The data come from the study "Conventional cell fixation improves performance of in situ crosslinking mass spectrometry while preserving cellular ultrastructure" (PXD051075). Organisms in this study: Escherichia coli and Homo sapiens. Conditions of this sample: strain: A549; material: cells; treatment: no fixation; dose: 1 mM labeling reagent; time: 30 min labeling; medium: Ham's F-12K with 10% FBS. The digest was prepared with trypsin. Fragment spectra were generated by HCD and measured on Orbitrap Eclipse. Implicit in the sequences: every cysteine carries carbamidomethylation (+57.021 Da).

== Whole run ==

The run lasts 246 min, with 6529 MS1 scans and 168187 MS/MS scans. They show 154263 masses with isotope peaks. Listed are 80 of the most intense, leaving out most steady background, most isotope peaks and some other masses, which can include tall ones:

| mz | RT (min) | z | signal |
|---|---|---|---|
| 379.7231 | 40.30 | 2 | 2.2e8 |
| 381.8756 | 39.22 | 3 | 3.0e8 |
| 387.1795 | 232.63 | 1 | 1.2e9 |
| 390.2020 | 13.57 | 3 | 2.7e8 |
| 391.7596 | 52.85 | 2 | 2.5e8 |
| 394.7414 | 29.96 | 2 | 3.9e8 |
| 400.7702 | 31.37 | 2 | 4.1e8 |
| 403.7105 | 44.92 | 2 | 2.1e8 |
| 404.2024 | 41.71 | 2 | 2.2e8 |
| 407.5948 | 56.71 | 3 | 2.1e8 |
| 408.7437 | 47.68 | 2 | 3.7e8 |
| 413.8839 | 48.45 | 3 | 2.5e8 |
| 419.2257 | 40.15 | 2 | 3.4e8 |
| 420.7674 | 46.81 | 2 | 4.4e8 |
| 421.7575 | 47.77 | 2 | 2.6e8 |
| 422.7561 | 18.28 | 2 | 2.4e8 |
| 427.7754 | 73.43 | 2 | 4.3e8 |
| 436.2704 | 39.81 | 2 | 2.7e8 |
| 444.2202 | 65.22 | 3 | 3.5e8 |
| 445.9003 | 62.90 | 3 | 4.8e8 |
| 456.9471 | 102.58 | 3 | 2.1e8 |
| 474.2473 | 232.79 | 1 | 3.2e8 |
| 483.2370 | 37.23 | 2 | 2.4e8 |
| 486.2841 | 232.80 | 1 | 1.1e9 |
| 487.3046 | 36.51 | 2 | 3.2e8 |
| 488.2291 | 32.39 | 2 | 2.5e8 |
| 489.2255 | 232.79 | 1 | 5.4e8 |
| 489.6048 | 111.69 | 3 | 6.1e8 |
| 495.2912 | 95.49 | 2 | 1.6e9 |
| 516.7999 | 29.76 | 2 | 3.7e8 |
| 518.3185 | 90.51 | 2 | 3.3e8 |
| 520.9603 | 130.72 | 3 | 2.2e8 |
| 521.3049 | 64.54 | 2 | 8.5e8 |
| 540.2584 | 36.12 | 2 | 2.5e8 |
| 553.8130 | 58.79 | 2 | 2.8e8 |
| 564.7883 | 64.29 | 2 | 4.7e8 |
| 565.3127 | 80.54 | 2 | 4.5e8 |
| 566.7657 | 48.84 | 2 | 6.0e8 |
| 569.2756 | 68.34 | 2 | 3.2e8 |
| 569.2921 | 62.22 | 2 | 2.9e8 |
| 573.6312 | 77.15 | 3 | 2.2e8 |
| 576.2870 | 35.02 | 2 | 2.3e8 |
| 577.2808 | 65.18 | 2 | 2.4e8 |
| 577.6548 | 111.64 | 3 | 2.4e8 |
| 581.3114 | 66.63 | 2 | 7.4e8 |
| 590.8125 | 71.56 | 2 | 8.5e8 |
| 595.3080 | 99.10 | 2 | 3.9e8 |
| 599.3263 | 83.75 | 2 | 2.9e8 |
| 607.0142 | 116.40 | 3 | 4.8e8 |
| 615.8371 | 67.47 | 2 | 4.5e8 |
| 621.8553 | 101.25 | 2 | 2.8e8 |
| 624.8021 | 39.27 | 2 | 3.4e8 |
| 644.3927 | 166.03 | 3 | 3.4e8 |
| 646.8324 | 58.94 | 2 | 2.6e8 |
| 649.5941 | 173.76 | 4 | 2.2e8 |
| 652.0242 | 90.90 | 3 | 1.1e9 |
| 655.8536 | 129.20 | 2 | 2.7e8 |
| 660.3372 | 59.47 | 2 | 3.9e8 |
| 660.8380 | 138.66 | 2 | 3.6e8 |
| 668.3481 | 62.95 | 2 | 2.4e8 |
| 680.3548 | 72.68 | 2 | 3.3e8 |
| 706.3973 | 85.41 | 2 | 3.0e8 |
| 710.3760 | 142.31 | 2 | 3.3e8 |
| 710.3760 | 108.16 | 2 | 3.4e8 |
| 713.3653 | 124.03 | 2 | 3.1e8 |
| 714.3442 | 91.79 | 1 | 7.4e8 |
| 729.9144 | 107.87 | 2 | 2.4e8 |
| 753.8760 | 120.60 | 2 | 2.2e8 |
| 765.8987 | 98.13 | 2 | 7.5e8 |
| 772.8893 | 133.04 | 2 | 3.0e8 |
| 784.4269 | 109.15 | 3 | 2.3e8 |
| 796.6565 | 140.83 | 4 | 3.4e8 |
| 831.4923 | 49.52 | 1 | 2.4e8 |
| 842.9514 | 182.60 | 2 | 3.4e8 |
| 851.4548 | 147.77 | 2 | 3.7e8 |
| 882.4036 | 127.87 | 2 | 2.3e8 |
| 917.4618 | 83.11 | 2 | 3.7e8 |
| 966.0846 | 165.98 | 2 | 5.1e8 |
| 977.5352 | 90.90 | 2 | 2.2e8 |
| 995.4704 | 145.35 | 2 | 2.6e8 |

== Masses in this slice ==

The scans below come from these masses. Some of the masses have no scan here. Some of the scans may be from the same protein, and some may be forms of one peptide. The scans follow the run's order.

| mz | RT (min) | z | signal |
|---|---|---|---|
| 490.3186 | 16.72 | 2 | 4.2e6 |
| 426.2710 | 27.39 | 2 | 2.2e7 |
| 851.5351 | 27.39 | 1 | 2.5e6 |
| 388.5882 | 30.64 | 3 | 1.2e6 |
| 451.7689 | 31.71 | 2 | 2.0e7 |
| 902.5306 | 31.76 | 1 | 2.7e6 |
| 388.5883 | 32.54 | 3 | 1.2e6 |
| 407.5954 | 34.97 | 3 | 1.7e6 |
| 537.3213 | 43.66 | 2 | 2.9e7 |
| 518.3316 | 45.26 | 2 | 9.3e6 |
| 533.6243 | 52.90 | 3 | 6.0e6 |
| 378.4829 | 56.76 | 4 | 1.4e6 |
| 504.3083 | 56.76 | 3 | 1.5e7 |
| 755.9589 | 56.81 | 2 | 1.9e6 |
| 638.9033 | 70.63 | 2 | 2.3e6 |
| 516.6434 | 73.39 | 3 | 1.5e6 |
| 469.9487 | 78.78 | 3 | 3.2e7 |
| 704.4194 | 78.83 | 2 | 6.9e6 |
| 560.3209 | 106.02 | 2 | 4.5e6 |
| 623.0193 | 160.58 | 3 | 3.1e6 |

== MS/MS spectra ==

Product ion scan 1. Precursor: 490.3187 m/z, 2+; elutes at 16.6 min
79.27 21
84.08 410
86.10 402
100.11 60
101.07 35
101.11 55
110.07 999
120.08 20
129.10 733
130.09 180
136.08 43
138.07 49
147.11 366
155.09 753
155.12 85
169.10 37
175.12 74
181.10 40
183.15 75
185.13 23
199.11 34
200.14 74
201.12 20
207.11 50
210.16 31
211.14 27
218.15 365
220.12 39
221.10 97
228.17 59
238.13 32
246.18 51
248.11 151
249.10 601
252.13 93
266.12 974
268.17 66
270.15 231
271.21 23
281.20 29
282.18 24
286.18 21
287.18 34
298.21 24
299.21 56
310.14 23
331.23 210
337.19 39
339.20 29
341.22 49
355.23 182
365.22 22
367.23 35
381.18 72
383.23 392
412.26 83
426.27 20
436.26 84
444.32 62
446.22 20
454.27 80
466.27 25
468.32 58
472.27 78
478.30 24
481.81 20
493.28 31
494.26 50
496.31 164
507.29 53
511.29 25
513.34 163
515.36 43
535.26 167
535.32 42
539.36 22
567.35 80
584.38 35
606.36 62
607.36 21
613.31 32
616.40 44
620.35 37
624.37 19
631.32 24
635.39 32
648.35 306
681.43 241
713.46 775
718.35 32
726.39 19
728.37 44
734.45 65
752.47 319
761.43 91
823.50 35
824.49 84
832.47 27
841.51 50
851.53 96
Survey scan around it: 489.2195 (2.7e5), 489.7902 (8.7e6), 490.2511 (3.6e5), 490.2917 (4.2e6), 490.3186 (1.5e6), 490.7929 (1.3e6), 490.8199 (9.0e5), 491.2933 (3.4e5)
Top hit: KVAPAPAVVK
Conf.: 0.99
Fragment assignments:
129.10  y1-H2O
84.08  K-NH3 immonium
147.11  y1
752.47  y8
681.43  y7
130.09  y1-NH3
496.31  y5-NH3
513.34  y5
851.53  y9
567.35  y6-NH3
734.45  b8
228.17  b2
299.21  b3
101.11  a1
246.18  y2
341.22  y7++
584.38  y6
635.39  b7
210.16  b2-H2O
281.20  b3-H2O
211.14  b2-NH3
282.18  b3-NH3
271.21  a3
426.27  y9++
481.81  precursor-NH3++
Apparently also in the isolation window: HQPTAIIAK, 2+, precursor 489.79. Ions: y2 218.15, b2 266.12, y3 331.23, y4 444.32, y5 515.36, b5 535.26, y6 616.40, b6 648.35, y7 713.46, b7 761.43, b8 832.47, y8 841.51

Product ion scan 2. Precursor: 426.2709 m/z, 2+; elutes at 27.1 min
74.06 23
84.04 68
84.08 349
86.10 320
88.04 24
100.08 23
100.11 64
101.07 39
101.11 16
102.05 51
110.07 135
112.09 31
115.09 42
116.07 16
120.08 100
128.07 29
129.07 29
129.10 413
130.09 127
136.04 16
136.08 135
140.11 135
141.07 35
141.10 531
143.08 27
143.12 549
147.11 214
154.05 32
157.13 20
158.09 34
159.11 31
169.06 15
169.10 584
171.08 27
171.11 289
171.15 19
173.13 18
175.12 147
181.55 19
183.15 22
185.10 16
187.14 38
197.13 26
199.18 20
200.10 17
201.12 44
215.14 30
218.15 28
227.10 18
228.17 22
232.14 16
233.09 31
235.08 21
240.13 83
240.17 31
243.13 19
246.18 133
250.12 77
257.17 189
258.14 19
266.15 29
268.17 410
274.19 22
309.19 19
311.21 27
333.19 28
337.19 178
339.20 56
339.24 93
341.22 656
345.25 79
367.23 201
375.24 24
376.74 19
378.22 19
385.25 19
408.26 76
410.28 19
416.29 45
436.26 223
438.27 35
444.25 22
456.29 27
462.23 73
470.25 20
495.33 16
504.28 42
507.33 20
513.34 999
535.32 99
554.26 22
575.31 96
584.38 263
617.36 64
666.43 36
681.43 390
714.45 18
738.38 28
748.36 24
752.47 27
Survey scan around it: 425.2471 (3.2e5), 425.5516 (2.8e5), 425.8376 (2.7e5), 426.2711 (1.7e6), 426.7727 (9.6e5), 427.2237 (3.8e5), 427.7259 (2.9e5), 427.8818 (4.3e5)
Compared with scan 1, the neutral mass is about 128.10 Da lighter. The peaks in common include that scan's y1, y2, y5, y6, y7, y7++ and y8. Shifted by that mass: that scan's b3 to 171.11 (b2 here).
Top hit: VAPAPAVVK
Conf.: 0.99
Fragment assignments:
513.34  y5
341.22  y7++
169.10  int(AP)
143.12  a2
141.10  int(AP-CO)
129.10  y1-H2O
268.17  b3
681.43  y7
84.08  K-NH3 immonium
171.11  b2
584.38  y6
436.26  b5
147.11  y1
367.23  int(PAVV)
257.17  y5++
337.19  int(APAP)
246.18  y2
130.09  y1-NH3
535.32  int(PAPAVV)
240.13  int(APA)
345.25  y3
408.26  a5
339.20  b4
416.29  y4
240.17  a3
266.15  int(PAP)
311.21  a4
752.47  y8
228.17  y2-H2O
376.74  y8++
101.11  K immonium

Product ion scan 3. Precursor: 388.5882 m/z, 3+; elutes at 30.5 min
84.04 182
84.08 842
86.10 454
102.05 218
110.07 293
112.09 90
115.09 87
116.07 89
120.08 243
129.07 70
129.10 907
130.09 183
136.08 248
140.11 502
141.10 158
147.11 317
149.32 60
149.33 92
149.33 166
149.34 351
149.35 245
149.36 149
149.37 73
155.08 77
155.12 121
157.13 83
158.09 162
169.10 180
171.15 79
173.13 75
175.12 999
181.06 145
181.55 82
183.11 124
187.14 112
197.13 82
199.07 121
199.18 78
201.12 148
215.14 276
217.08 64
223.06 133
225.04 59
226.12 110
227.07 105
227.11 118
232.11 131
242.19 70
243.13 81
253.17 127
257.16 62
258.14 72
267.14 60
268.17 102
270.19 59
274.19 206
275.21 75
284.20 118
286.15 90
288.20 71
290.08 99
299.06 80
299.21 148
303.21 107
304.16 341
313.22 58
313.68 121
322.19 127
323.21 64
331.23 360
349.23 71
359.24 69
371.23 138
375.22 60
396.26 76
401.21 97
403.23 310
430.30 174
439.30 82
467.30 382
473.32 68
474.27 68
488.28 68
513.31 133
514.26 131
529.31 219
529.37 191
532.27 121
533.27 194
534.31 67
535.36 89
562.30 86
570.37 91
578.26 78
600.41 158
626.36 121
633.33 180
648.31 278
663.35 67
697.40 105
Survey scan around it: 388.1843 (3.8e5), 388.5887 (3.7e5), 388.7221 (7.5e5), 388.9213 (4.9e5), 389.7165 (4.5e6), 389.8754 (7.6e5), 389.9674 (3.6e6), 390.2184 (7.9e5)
Top hit: KVAPAPAVVK(prop)K
Conf.: 0.40
Fragment assignments:
129.10  y1-H2O
84.08  K-NH3 immonium
467.30  b5
331.23  y2
147.11  y1
529.37  y4
130.09  y1-NH3
430.30  y3
141.10  b3-H2O++
600.41  y5
299.21  b3
439.30  a5
396.26  b4
349.23  y6++
313.22  y2-H2O

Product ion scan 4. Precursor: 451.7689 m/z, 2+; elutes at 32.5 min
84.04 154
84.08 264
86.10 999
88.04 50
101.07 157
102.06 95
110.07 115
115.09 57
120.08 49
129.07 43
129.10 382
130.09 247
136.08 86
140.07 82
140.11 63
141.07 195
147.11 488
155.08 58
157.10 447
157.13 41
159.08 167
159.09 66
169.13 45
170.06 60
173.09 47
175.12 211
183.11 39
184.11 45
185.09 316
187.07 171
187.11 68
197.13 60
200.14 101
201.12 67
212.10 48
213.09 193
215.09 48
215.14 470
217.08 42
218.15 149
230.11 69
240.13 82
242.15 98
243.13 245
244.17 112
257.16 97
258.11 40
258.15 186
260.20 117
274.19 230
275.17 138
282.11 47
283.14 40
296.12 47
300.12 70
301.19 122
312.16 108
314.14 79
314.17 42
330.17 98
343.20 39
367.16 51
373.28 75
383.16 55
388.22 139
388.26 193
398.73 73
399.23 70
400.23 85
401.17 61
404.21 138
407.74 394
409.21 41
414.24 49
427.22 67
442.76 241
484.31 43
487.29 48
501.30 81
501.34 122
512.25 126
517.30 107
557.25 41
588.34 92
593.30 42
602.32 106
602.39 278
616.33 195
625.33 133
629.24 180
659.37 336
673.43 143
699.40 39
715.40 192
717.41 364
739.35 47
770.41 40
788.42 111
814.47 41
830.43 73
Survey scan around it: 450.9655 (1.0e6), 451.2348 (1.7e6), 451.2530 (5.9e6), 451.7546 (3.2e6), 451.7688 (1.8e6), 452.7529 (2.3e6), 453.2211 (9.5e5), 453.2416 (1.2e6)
Top hit: QTATQLLK
Conf.: 0.99
Fragment assignments:
86.10  L/I immonium
147.11  y1
129.10  y1-H2O
602.39  y5
84.08  K-NH3 immonium
130.09  y1-NH3
442.76  precursor-H2O++
213.09  b2-NH3
101.07  a1
84.04  Q-NH3 immonium
673.43  y6
625.33  b6-H2O
512.25  b5-H2O
501.34  y4
260.20  y2
373.28  y3
230.11  b2
414.24  int(ATQL)
212.10  b2-H2O
484.31  y4-NH3
283.14  b3-H2O
343.20  int(TQL)
Apparently also in the isolation window: LEAALGEAK, 2+, precursor 451.25. Ions: y2 218.15, b2 243.13, b3 314.17, y4 404.21, y5 517.30, y6 588.34, y7 659.37, y8 788.42

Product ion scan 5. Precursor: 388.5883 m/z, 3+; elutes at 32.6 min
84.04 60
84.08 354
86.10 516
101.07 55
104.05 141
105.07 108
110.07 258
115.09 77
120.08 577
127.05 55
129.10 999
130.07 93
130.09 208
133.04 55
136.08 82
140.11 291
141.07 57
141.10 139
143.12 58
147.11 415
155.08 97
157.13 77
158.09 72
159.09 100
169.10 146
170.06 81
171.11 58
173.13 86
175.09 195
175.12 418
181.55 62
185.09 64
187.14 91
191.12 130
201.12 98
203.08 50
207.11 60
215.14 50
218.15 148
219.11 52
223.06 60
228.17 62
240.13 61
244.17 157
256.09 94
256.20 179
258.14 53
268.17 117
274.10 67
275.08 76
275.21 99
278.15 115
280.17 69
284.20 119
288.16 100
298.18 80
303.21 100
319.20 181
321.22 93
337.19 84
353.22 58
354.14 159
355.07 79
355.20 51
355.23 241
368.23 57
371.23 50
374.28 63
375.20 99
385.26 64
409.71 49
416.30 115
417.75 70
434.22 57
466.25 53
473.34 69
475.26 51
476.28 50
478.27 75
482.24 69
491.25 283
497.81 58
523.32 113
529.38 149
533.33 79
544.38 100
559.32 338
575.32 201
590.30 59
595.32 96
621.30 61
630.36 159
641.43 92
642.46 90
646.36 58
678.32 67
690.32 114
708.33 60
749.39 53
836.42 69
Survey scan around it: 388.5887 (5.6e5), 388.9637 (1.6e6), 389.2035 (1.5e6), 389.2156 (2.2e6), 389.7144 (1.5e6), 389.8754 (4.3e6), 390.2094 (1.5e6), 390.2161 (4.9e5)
Top hit: K(prop)VAPAPAVVKK
Conf.: 0.40
Fragment assignments:
129.10  y1-H2O
147.11  y1
84.08  K-NH3 immonium
355.23  b3
130.09  y1-NH3
256.20  a2
284.20  b2
523.32  b5
544.38  y5
275.21  y2
321.22  y6++
641.43  y6
157.13  a1
473.34  y4
374.28  y3

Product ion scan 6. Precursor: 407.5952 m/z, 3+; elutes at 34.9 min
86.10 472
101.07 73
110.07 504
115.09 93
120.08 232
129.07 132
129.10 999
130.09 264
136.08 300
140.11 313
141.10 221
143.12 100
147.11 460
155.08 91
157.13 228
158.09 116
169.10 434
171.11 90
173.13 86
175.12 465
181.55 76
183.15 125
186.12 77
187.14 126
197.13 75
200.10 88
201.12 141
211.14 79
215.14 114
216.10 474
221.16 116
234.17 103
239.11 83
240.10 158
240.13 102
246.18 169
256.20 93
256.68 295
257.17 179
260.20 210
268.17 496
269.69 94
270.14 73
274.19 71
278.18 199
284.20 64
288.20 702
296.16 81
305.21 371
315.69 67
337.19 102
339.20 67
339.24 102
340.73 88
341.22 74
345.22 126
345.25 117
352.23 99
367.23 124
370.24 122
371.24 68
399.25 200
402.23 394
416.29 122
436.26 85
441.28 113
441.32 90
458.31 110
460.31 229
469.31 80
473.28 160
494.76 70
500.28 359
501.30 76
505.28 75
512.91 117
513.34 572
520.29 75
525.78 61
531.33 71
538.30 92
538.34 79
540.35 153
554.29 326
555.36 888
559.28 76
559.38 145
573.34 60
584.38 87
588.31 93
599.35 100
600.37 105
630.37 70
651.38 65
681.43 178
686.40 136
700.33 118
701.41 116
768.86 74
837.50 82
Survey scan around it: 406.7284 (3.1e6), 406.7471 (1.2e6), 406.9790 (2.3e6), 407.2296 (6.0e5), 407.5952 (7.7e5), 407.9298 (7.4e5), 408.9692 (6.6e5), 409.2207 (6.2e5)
Relative to scan 1, this peptide measures about 241.14 Da heavier. The peaks in common include that scan's y1, y2, y5, y6, y7 and y7++. Moved by the same mass: scan 1's b2 to 469.31 (b4 here), b3 to 540.35 (b5 here).
Top hit: GKK(prop)VAPAPAVVK
Conf.: 0.85
Fragment assignments:
129.10  y1-H2O
513.34  y5
147.11  y1
169.10  b2-NH3
130.09  y1-NH3
257.17  y5++
681.43  y7
246.18  y2
540.35  b5
416.29  y4
370.24  b3
345.25  y3
352.23  b3-H2O
441.32  a4
584.38  y6
173.13  y3++
469.31  b4
186.12  b2
341.22  y7++

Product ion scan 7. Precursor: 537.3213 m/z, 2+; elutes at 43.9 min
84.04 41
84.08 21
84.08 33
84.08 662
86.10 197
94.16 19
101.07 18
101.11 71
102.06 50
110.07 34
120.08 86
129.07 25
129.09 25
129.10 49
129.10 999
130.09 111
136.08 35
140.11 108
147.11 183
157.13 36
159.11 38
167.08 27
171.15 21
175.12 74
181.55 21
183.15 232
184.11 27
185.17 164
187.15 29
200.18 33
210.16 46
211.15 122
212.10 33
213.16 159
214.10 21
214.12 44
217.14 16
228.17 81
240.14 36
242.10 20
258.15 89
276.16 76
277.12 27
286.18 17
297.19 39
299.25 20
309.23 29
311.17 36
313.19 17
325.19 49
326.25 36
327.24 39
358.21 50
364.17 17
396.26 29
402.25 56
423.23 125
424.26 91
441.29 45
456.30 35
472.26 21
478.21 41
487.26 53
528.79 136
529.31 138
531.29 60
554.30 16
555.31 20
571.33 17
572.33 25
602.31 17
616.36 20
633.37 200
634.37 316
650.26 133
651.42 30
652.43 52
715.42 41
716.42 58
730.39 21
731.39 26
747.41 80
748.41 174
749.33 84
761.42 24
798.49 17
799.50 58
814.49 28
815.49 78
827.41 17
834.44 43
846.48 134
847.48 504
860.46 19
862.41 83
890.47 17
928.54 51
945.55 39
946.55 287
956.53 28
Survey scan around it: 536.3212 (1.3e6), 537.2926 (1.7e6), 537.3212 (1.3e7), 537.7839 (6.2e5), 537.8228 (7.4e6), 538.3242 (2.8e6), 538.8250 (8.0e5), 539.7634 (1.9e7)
Top hit: KVVNPLFEK
Conf.: 0.99
Fragment assignments:
129.10  y1-H2O
84.08  K-NH3 immonium
633.37  y5
86.10  L/I immonium
147.11  y1
846.48  y7
423.23  y3
211.15  b2-NH3
130.09  y1-NH3
424.26  b4-NH3
258.15  y2-H2O
120.08  F immonium
228.17  b2
747.41  y6
276.16  y2
101.11  a1
487.26  int(PLFE)
102.06  E immonium
358.21  int(PLF)
325.19  int(NPL)
210.16  b2-H2O
441.29  b4
84.04  E-H2O immonium
327.24  b3
945.55  y8
311.17  int(VNP)
200.18  a2
651.42  b6
309.23  b3-H2O
472.26  int(NPLF)
299.25  a3
313.19  int(VVN)
798.49  b7

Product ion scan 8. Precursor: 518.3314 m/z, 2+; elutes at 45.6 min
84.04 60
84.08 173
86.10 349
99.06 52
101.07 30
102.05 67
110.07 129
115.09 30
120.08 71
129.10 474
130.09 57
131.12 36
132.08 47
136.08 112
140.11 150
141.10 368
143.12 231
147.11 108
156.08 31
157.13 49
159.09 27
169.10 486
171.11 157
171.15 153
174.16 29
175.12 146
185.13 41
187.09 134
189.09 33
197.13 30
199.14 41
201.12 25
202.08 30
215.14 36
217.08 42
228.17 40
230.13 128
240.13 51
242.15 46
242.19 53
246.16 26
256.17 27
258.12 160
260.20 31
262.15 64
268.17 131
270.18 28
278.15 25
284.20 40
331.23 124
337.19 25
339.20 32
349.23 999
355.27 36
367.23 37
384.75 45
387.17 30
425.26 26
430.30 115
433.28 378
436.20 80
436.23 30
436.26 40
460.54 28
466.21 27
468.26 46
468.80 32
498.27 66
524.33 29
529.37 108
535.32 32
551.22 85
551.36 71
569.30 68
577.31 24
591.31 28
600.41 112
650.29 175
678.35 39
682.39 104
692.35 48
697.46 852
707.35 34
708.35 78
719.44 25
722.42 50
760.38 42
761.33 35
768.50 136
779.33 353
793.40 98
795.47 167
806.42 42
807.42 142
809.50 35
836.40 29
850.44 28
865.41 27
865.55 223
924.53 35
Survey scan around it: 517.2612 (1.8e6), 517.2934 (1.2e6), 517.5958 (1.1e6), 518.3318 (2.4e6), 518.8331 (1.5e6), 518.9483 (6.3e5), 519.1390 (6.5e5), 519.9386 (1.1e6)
Against scan 2, the neutral mass is about 184.12 Da heavier. Recurring here: that scan's b2, b3, b4, b5 and y1. Moved by the same mass, divided by the ion's charge: that scan's y2 to 430.30 (y3 here), y3 to 529.37 (y4 here), y4 to 600.41 (y5 here), y5 to 697.46 (y6 here), y5++ to 349.23 (y6++ here).
Top hit: VAPAPAVVK(prop)K
Conf.: 0.90
Fragment assignments:
349.23  y6++
697.46  y6
129.10  y1-H2O
433.28  y8++
143.12  a2
865.55  y8
84.08  K-NH3 immonium
171.11  b2
768.50  y7
268.17  b3
331.23  y2
430.30  y3
600.41  y5
147.11  y1
529.37  y4
551.36  int(PAVVK(prop))
130.09  y1-NH3
240.13  int(APA)
384.75  y7++
436.26  b5
367.23  int(PAVV)
468.80  y9++
339.20  b4
535.32  int(PAPAVV)
270.18  int(AVV)
337.19  int(APAP)

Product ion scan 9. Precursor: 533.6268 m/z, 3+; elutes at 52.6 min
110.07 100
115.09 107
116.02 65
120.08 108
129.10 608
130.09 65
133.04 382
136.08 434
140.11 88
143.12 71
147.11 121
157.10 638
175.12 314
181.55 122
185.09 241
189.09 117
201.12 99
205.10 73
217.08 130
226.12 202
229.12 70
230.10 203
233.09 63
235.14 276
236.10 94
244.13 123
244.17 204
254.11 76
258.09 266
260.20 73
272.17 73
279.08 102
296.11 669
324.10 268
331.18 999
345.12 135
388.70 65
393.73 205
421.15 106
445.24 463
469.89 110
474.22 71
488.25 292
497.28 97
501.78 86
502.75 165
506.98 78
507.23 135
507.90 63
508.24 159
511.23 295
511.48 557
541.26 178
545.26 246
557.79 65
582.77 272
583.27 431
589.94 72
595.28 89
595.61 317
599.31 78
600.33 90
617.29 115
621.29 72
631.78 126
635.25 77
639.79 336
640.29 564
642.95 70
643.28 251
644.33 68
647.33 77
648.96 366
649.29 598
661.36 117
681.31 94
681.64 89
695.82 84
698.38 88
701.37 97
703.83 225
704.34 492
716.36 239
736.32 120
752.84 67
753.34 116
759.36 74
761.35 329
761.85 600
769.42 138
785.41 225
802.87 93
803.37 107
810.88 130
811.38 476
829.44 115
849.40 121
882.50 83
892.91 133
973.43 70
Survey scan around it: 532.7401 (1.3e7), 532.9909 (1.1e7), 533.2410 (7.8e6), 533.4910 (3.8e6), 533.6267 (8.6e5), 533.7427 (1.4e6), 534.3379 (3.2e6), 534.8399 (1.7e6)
Top hit: RPKN(deam)FGIGQDIQPK
Conf.: 0.70
Also possible: KVGAENVAIVEPSER isolated at M+1 (0.05)
The fragments do not clearly separate these candidates.
Fragment assignments for the leading candidate:
129.10  y1-H2O
785.41  y7
244.17  y2
147.11  y1
120.08  F immonium
497.28  b4
701.37  b6
600.33  y5
557.79  b10++
130.09  y1-NH3

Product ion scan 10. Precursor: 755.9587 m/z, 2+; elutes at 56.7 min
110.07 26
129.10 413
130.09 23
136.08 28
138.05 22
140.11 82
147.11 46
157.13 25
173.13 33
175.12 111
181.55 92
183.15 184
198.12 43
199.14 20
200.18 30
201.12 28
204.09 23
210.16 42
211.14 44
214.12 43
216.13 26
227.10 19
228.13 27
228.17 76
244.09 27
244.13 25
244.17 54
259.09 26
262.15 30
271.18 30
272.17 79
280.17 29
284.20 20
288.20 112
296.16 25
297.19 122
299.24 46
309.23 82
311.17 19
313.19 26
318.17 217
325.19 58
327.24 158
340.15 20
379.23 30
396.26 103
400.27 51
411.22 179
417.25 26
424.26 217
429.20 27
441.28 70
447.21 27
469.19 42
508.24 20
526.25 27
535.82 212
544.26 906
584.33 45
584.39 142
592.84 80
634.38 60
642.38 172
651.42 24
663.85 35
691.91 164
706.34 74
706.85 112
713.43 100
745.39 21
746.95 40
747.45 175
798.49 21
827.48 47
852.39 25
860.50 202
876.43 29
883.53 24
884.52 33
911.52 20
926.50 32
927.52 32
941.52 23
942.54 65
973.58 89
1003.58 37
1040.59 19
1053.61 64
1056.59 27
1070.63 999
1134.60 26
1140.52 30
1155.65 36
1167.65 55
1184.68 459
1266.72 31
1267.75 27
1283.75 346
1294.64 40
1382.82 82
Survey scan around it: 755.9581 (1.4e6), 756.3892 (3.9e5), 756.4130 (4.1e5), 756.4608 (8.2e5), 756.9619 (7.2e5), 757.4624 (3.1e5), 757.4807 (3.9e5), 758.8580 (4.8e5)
Relative to scan 7, the neutral mass is about 437.27 Da heavier. Recurring here: that scan's b2, b3, b4, b6, b7 and y1. Shifted by that mass: scan 7's y2 to 713.43 (y5 here), y3 to 860.50 (y6 here), y5 to 1070.63 (y8 here), y6 to 1184.68 (y9 here), y7 to 1283.75 (y10 here).
Top hit: KVVNPLFEK(prop)RPK
Conf.: 0.90
Fragment assignments:
1070.63  y8
1184.68  y9
129.10  y1-H2O
1283.75  y10
424.26  b4-NH3
535.82  y8++
860.50  y6
747.45  precursor-NH3++
642.38  y10++
691.91  y11++
327.24  b3
584.39  y4
713.43  y5
973.58  y7
1382.82  y11
309.23  b3-H2O
592.84  y9++
228.17  b2
441.28  b4
1053.61  y8-NH3
634.38  b10++
325.19  int(NPL)
1167.65  y9-NH3
244.17  y2
400.27  y3
827.48  int(PLFEK(prop)R)
299.24  a3
147.11  y1
584.33  y9-NH3++
211.14  b2-NH3
214.12  int(VN)
210.16  b2-H2O
746.95  precursor-H2O++
1266.72  y10-NH3
200.18  a2
1267.75  b10
313.19  int(VVN)
651.42  b6
130.09  y1-NH3
798.49  b7
199.14  int(VV)
311.17  int(VNP)

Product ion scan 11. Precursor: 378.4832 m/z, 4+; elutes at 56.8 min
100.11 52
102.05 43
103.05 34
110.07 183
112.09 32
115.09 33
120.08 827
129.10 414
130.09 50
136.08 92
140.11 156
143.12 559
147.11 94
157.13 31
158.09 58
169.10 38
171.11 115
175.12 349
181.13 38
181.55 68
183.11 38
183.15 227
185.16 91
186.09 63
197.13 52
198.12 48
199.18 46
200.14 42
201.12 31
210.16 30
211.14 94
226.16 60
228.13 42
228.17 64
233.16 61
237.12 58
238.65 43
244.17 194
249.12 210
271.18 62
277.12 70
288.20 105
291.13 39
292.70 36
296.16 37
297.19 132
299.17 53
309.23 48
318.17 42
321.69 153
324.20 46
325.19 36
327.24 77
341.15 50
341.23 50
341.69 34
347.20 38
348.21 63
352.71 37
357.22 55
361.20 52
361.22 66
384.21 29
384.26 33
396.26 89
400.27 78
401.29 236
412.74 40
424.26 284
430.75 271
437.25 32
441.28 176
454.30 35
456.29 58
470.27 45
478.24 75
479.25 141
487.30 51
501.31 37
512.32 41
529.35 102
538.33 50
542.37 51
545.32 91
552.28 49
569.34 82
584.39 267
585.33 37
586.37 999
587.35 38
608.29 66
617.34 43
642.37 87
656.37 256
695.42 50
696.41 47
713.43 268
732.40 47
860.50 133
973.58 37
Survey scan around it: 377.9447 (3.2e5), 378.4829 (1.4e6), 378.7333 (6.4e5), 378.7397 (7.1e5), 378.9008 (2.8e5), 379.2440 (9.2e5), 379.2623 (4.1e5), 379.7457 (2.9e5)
Same neutral mass as scan 10, at another charge and at about the same time. Recurring here: that scan's y1, y2, y3, y4, y5, y6, y7 and y10++.
Top hit: KVVNPLFEK(prop)RPK
Conf.: 0.85
Fragment assignments:
120.08  F immonium
129.10  y1-H2O
424.26  b4-NH3
430.75  y6++
713.43  y5
584.39  y4
244.17  y2
441.28  b4
321.69  y10++++
860.50  y6
211.14  b2-NH3
147.11  y1
642.37  y10++
400.27  y3
327.24  b3
228.17  b2
348.21  y5-H2O++
226.16  y2-H2O
357.22  y5++
487.30  y7++
130.09  y1-NH3
538.33  b5
695.42  y5-H2O
309.23  b3-H2O
696.41  y5-NH3
470.27  int(EK(prop)R)
617.34  int(FEK(prop)R)
102.05  E immonium
973.58  y7
292.70  y4++
325.19  int(NPL)
112.09  R-NH3 immonium
210.16  b2-H2O

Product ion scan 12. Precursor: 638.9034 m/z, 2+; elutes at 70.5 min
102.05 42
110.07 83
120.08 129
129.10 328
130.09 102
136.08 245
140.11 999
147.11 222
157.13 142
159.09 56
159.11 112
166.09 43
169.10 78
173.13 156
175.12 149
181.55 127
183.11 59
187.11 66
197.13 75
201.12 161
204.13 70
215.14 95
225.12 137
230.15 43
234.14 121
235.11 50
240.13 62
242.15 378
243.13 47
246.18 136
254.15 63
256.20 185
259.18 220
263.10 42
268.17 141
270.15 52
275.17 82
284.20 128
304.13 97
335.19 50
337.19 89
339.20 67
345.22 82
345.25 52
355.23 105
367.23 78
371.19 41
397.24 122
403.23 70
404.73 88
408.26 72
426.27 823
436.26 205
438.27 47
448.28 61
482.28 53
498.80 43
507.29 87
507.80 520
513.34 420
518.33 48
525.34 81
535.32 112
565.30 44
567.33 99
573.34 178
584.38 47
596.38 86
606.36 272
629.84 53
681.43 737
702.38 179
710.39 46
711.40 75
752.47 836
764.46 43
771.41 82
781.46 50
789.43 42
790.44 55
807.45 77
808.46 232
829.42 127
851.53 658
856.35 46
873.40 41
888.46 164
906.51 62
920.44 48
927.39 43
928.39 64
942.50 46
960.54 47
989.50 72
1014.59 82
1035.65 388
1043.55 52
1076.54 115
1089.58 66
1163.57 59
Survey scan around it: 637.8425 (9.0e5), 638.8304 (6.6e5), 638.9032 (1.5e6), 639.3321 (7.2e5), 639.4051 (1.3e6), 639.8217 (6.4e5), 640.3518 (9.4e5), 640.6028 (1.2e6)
Relative to scan 6, the neutral mass is about 56.03 Da heavier. Recurring here: that scan's y1, y2, y3, y5, y6 and y7. Moved by the same mass: that scan's b2 to 242.15, b3 to 426.27, b4 to 525.34, b5 to 596.38.
Top hit: GK(prop)K(prop)VAPAPAVVK
Conf.: 0.90
Fragment assignments:
752.47  y8
426.27  b3
681.43  y7
851.53  y9
507.80  b10-NH3++
513.34  y5
1035.65  y10
242.15  b2
129.10  y1-H2O
147.11  y1
436.26  int(PAPAV)
256.20  int(K(prop)V-CO)
268.17  int(VAP)
225.12  b2-NH3
246.18  y2
284.20  int(K(prop)V)
535.32  int(PAPAVV)
355.23  int(K(prop)VA)
130.09  y1-NH3
337.19  int(APAP)
596.38  b5
1014.59  b10-NH3
525.34  b4
169.10  int(AP)
367.23  int(PAVV)
408.26  b3-H2O
339.20  int(VAPA)
240.13  int(APA)
345.25  y3
518.33  y10++
584.38  y6
764.46  b7

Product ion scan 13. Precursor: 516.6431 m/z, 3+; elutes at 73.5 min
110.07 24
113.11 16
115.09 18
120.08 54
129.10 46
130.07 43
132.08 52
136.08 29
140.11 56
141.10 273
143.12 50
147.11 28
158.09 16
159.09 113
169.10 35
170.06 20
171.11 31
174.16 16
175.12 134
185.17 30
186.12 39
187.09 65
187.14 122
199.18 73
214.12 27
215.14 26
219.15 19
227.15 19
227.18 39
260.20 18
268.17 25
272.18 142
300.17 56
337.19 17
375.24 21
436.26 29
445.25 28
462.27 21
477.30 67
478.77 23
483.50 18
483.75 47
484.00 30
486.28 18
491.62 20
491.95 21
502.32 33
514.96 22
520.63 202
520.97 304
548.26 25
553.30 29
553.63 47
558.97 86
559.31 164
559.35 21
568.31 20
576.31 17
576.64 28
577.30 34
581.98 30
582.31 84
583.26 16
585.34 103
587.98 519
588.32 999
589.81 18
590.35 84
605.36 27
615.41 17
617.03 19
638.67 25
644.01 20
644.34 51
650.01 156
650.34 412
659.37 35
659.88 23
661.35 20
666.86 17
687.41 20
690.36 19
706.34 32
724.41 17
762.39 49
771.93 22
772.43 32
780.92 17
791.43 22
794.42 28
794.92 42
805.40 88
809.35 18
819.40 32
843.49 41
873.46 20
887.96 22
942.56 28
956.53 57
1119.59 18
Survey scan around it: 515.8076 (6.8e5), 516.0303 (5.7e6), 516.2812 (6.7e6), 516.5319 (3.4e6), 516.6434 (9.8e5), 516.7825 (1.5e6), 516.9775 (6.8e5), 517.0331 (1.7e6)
Top hit: VAPAPAVVK(prop)K(prop)QEAK
Conf.: 0.20
Also possible: VAPAPAVVK(prop)KQEAK(prop) (0.15)
Same sequence; the site is what is uncertain.
Fragment assignments for the leading candidate:
143.12  a2
129.10  y1-H2O
843.49  y6
659.37  y5
171.11  b2
436.26  b5
942.56  y7
147.11  y1
605.36  y10++
268.17  b3
687.41  b8-H2O

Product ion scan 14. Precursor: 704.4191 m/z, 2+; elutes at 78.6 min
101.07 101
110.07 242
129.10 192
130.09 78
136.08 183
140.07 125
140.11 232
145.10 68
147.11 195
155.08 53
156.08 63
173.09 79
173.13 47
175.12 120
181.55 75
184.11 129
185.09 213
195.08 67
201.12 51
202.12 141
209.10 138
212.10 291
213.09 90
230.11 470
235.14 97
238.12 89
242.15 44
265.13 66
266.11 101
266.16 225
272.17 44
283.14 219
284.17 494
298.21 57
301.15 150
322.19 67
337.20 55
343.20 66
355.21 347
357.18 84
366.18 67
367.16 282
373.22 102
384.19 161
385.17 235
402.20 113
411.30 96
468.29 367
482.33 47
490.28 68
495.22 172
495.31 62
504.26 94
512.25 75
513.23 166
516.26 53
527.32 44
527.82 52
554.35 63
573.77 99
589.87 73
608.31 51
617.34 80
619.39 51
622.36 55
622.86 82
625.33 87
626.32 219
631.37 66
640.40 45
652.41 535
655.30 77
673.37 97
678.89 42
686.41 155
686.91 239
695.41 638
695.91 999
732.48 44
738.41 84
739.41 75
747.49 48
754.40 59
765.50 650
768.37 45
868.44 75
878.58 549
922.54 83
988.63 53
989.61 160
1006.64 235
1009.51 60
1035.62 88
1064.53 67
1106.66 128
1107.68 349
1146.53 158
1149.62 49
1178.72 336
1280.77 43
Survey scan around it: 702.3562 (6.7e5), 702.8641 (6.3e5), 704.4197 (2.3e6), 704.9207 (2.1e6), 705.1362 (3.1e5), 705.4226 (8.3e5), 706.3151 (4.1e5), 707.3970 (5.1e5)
Relative to scan 4, the neutral mass is about 505.30 Da heavier. Shared peaks include scan 4's b2 and y1. Shifted by that mass: that scan's y2 to 765.50 (y6 here), y3 to 878.58 (y7 here), y4 to 1006.64 (y8 here), y5 to 1107.68 (y9 here), y6 to 1178.72 (y10 here).
Top hit: QTATQLLK(prop)LAHK
Conf.: 0.90
Fragment assignments:
695.91  precursor-H2O++ 13C
765.50  y6
695.41  precursor-H2O++
878.58  y7
652.41  y5
284.17  y2
230.11  b2
468.29  y4
1107.68  y9
355.21  y3
1178.72  y10
212.10  b2-H2O
110.07  H immonium
385.17  b4-NH3
1006.64  y8
266.16  y2-H2O
626.32  b6-NH3
283.14  b3-H2O
147.11  y1
129.10  y1-H2O
513.23  b5-NH3
384.19  b4-H2O
989.61  y8-NH3
301.15  b3
202.12  a2
209.10  int(AH)
1106.66  b10-H2O
402.20  b4
101.07  a1
411.30  int(LLK(prop))
213.09  b2-NH3
1035.62  b9-H2O
625.33  b6-H2O
738.41  b7-H2O
922.54  b8-H2O
622.86  b11-H2O++ 13C
173.09  int(TA)
130.09  y1-NH3
512.25  b5-H2O
739.41  b7-NH3
589.87  y10++
145.10  int(TA-CO)
322.19  int(LAH)
343.20  int(TQL)
631.37  b11++
554.35  y9++
495.31  y8-NH3++
298.21  int(LK(prop))
622.36  b11-H2O++
337.20  y3-H2O
155.08  int(TA-H2O)
527.82  b9++ 13C
482.33  int(LK(prop)LA)
640.40  y11++
242.15  int(QL)
527.32  b9++

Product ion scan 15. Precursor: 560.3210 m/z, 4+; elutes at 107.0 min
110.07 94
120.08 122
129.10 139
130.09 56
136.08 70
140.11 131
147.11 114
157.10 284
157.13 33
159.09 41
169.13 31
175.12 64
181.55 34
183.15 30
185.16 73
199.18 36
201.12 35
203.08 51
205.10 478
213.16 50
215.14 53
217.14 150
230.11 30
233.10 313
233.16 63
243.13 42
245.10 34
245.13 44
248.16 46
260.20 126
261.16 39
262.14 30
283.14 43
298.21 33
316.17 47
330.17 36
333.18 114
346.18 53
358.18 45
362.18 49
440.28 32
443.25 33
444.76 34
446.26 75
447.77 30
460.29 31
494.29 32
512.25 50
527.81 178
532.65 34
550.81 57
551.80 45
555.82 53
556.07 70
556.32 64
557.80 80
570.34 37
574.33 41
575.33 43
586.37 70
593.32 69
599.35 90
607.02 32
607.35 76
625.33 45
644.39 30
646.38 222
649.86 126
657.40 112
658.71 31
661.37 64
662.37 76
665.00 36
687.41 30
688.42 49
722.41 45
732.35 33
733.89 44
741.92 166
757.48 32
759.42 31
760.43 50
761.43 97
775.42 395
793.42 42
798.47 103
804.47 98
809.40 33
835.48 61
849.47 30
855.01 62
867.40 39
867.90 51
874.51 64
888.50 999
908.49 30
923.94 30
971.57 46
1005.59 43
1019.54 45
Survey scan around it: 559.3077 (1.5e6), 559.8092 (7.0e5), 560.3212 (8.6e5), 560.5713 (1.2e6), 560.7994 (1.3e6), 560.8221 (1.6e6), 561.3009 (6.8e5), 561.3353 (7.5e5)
Top hit: QTATQLLK(prop)LAHK(prop)YRPETK
Conf.: 0.90
Fragment assignments:
741.92  y11++
129.10  y1-H2O
649.86  y10++
147.11  y1
798.47  y12++
110.07  H immonium
557.80  y8++
136.08  Y immonium
556.07  precursor-NH3++++
593.32  y9++
556.32  precursor-NH3++++ 13C
855.01  y13++
130.09  y1-NH3
555.82  precursor-H2O++++
512.25  b5-H2O
248.16  y2
625.33  b6-H2O
283.14  b3-H2O
793.42  y6
570.34  y13+++
532.65  y12+++
230.11  b2

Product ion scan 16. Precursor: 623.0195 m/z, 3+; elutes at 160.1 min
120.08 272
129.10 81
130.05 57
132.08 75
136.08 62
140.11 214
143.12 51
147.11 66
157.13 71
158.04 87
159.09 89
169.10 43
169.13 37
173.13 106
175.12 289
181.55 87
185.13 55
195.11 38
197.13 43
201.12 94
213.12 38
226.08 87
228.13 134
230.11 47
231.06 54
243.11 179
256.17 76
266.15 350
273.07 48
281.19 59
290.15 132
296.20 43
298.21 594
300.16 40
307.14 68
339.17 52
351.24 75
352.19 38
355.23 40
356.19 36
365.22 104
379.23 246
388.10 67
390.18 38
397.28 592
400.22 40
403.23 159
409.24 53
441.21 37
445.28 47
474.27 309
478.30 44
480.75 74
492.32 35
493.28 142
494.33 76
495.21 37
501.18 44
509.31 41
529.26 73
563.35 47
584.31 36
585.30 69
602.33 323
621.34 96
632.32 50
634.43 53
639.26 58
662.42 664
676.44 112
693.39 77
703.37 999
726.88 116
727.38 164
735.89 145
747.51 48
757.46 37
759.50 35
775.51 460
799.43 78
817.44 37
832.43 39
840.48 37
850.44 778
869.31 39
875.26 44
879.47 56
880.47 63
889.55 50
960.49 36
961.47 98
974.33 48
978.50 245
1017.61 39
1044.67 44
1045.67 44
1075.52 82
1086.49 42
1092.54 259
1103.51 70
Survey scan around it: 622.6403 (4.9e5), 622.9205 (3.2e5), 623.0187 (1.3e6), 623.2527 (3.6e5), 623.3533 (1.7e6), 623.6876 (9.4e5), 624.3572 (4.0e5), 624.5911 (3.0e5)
Top hit: LK(prop)VPPAINQFTQALDR
Conf.: 0.75
Fragment assignments:
703.37  y6
850.44  y7
662.42  b6
298.21  b2
397.28  b3
775.51  b7
266.15  int(PPA)
602.33  y5
474.27  y4
175.12  y1
120.08  F immonium
1092.54  y9
379.23  int(PPAI)
978.50  y8
243.11  int(NQ)
727.38  y13-NH3++
403.23  y3
735.89  y13++
493.28  int(PPAIN)
228.13  int(IN)
290.15  y2
726.88  y13-H2O++
365.22  int(VPPA)
961.47  y8-NH3
621.34  int(PPAINQ)
1075.52  y9-NH3
494.33  b4
480.75  y8-H2O++
157.13  int(AI-CO)
585.30  y5-NH3
281.19  b2-NH3
185.13  int(AI)
634.43  a6
889.55  b8
747.51  a7
445.28  b8++
230.11  int(TQ)
478.30  int(K(prop)VPP)
169.10  int(PA)
296.20  b5++
197.13  int(VP)
509.31  b9++
300.16  int(ALD)
832.43  y7-H2O
1017.61  b9
352.19  y6++
390.18  int(NQF)
195.11  int(PP)
169.13  int(VP-CO)
960.49  y8-H2O
356.19  int(INQ)
584.31  y5-H2O

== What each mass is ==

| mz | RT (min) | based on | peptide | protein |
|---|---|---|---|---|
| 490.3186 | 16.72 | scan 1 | KVAPAPAVVK | RPL7A |
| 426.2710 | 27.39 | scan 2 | VAPAPAVVK | RPL7A |
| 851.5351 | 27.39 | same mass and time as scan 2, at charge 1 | VAPAPAVVK | RPL7A |
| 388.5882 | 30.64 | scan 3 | KVAPAPAVVK(prop)K (only a guess) | RPL7A, if the peptide is right |
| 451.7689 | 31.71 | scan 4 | QTATQLLK | RPL7A |
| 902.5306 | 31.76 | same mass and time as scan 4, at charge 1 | QTATQLLK | RPL7A |
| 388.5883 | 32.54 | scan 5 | K(prop)VAPAPAVVKK (only a guess) | RPL7A, if the peptide is right |
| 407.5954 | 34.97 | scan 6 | GKK(prop)VAPAPAVVK | RPL7A |
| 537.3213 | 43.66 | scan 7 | KVVNPLFEK | RPL7A |
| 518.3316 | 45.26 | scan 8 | VAPAPAVVK(prop)K | RPL7A |
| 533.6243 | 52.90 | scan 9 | RPKN(deam)FGIGQDIQPK (uncertain) | RPL7A, if the peptide is right |
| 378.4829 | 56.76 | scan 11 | KVVNPLFEK(prop)RPK | RPL7A |
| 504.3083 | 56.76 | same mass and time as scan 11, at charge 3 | KVVNPLFEK(prop)RPK | RPL7A |
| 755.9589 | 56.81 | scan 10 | KVVNPLFEK(prop)RPK | RPL7A |
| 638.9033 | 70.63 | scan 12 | GK(prop)K(prop)VAPAPAVVK | RPL7A |
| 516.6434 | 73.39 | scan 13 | VAPAPAVVK(prop)K(prop)QEAK (only a guess) | RPL7A, if the peptide is right |
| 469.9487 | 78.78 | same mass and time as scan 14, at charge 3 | QTATQLLK(prop)LAHK | RPL7A |
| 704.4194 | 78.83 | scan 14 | QTATQLLK(prop)LAHK | RPL7A |
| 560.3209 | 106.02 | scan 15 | QTATQLLK(prop)LAHK(prop)YRPETK | RPL7A |
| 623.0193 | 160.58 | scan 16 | LK(prop)VPPAINQFTQALDR (uncertain) | RPL7A, if the peptide is right |

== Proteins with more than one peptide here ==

- Scans 1, 2, 4, 6, 7, 8, 10, 11, 12, 14 and 15: 9 peptides of Large ribosomal subunit protein eL8 (RPL7A, P62424). These scans cover residues 9-21, 26-37 and 90-107 of its 266 residues. Scans 3, 5, 9, 13 and 16 may belong here too.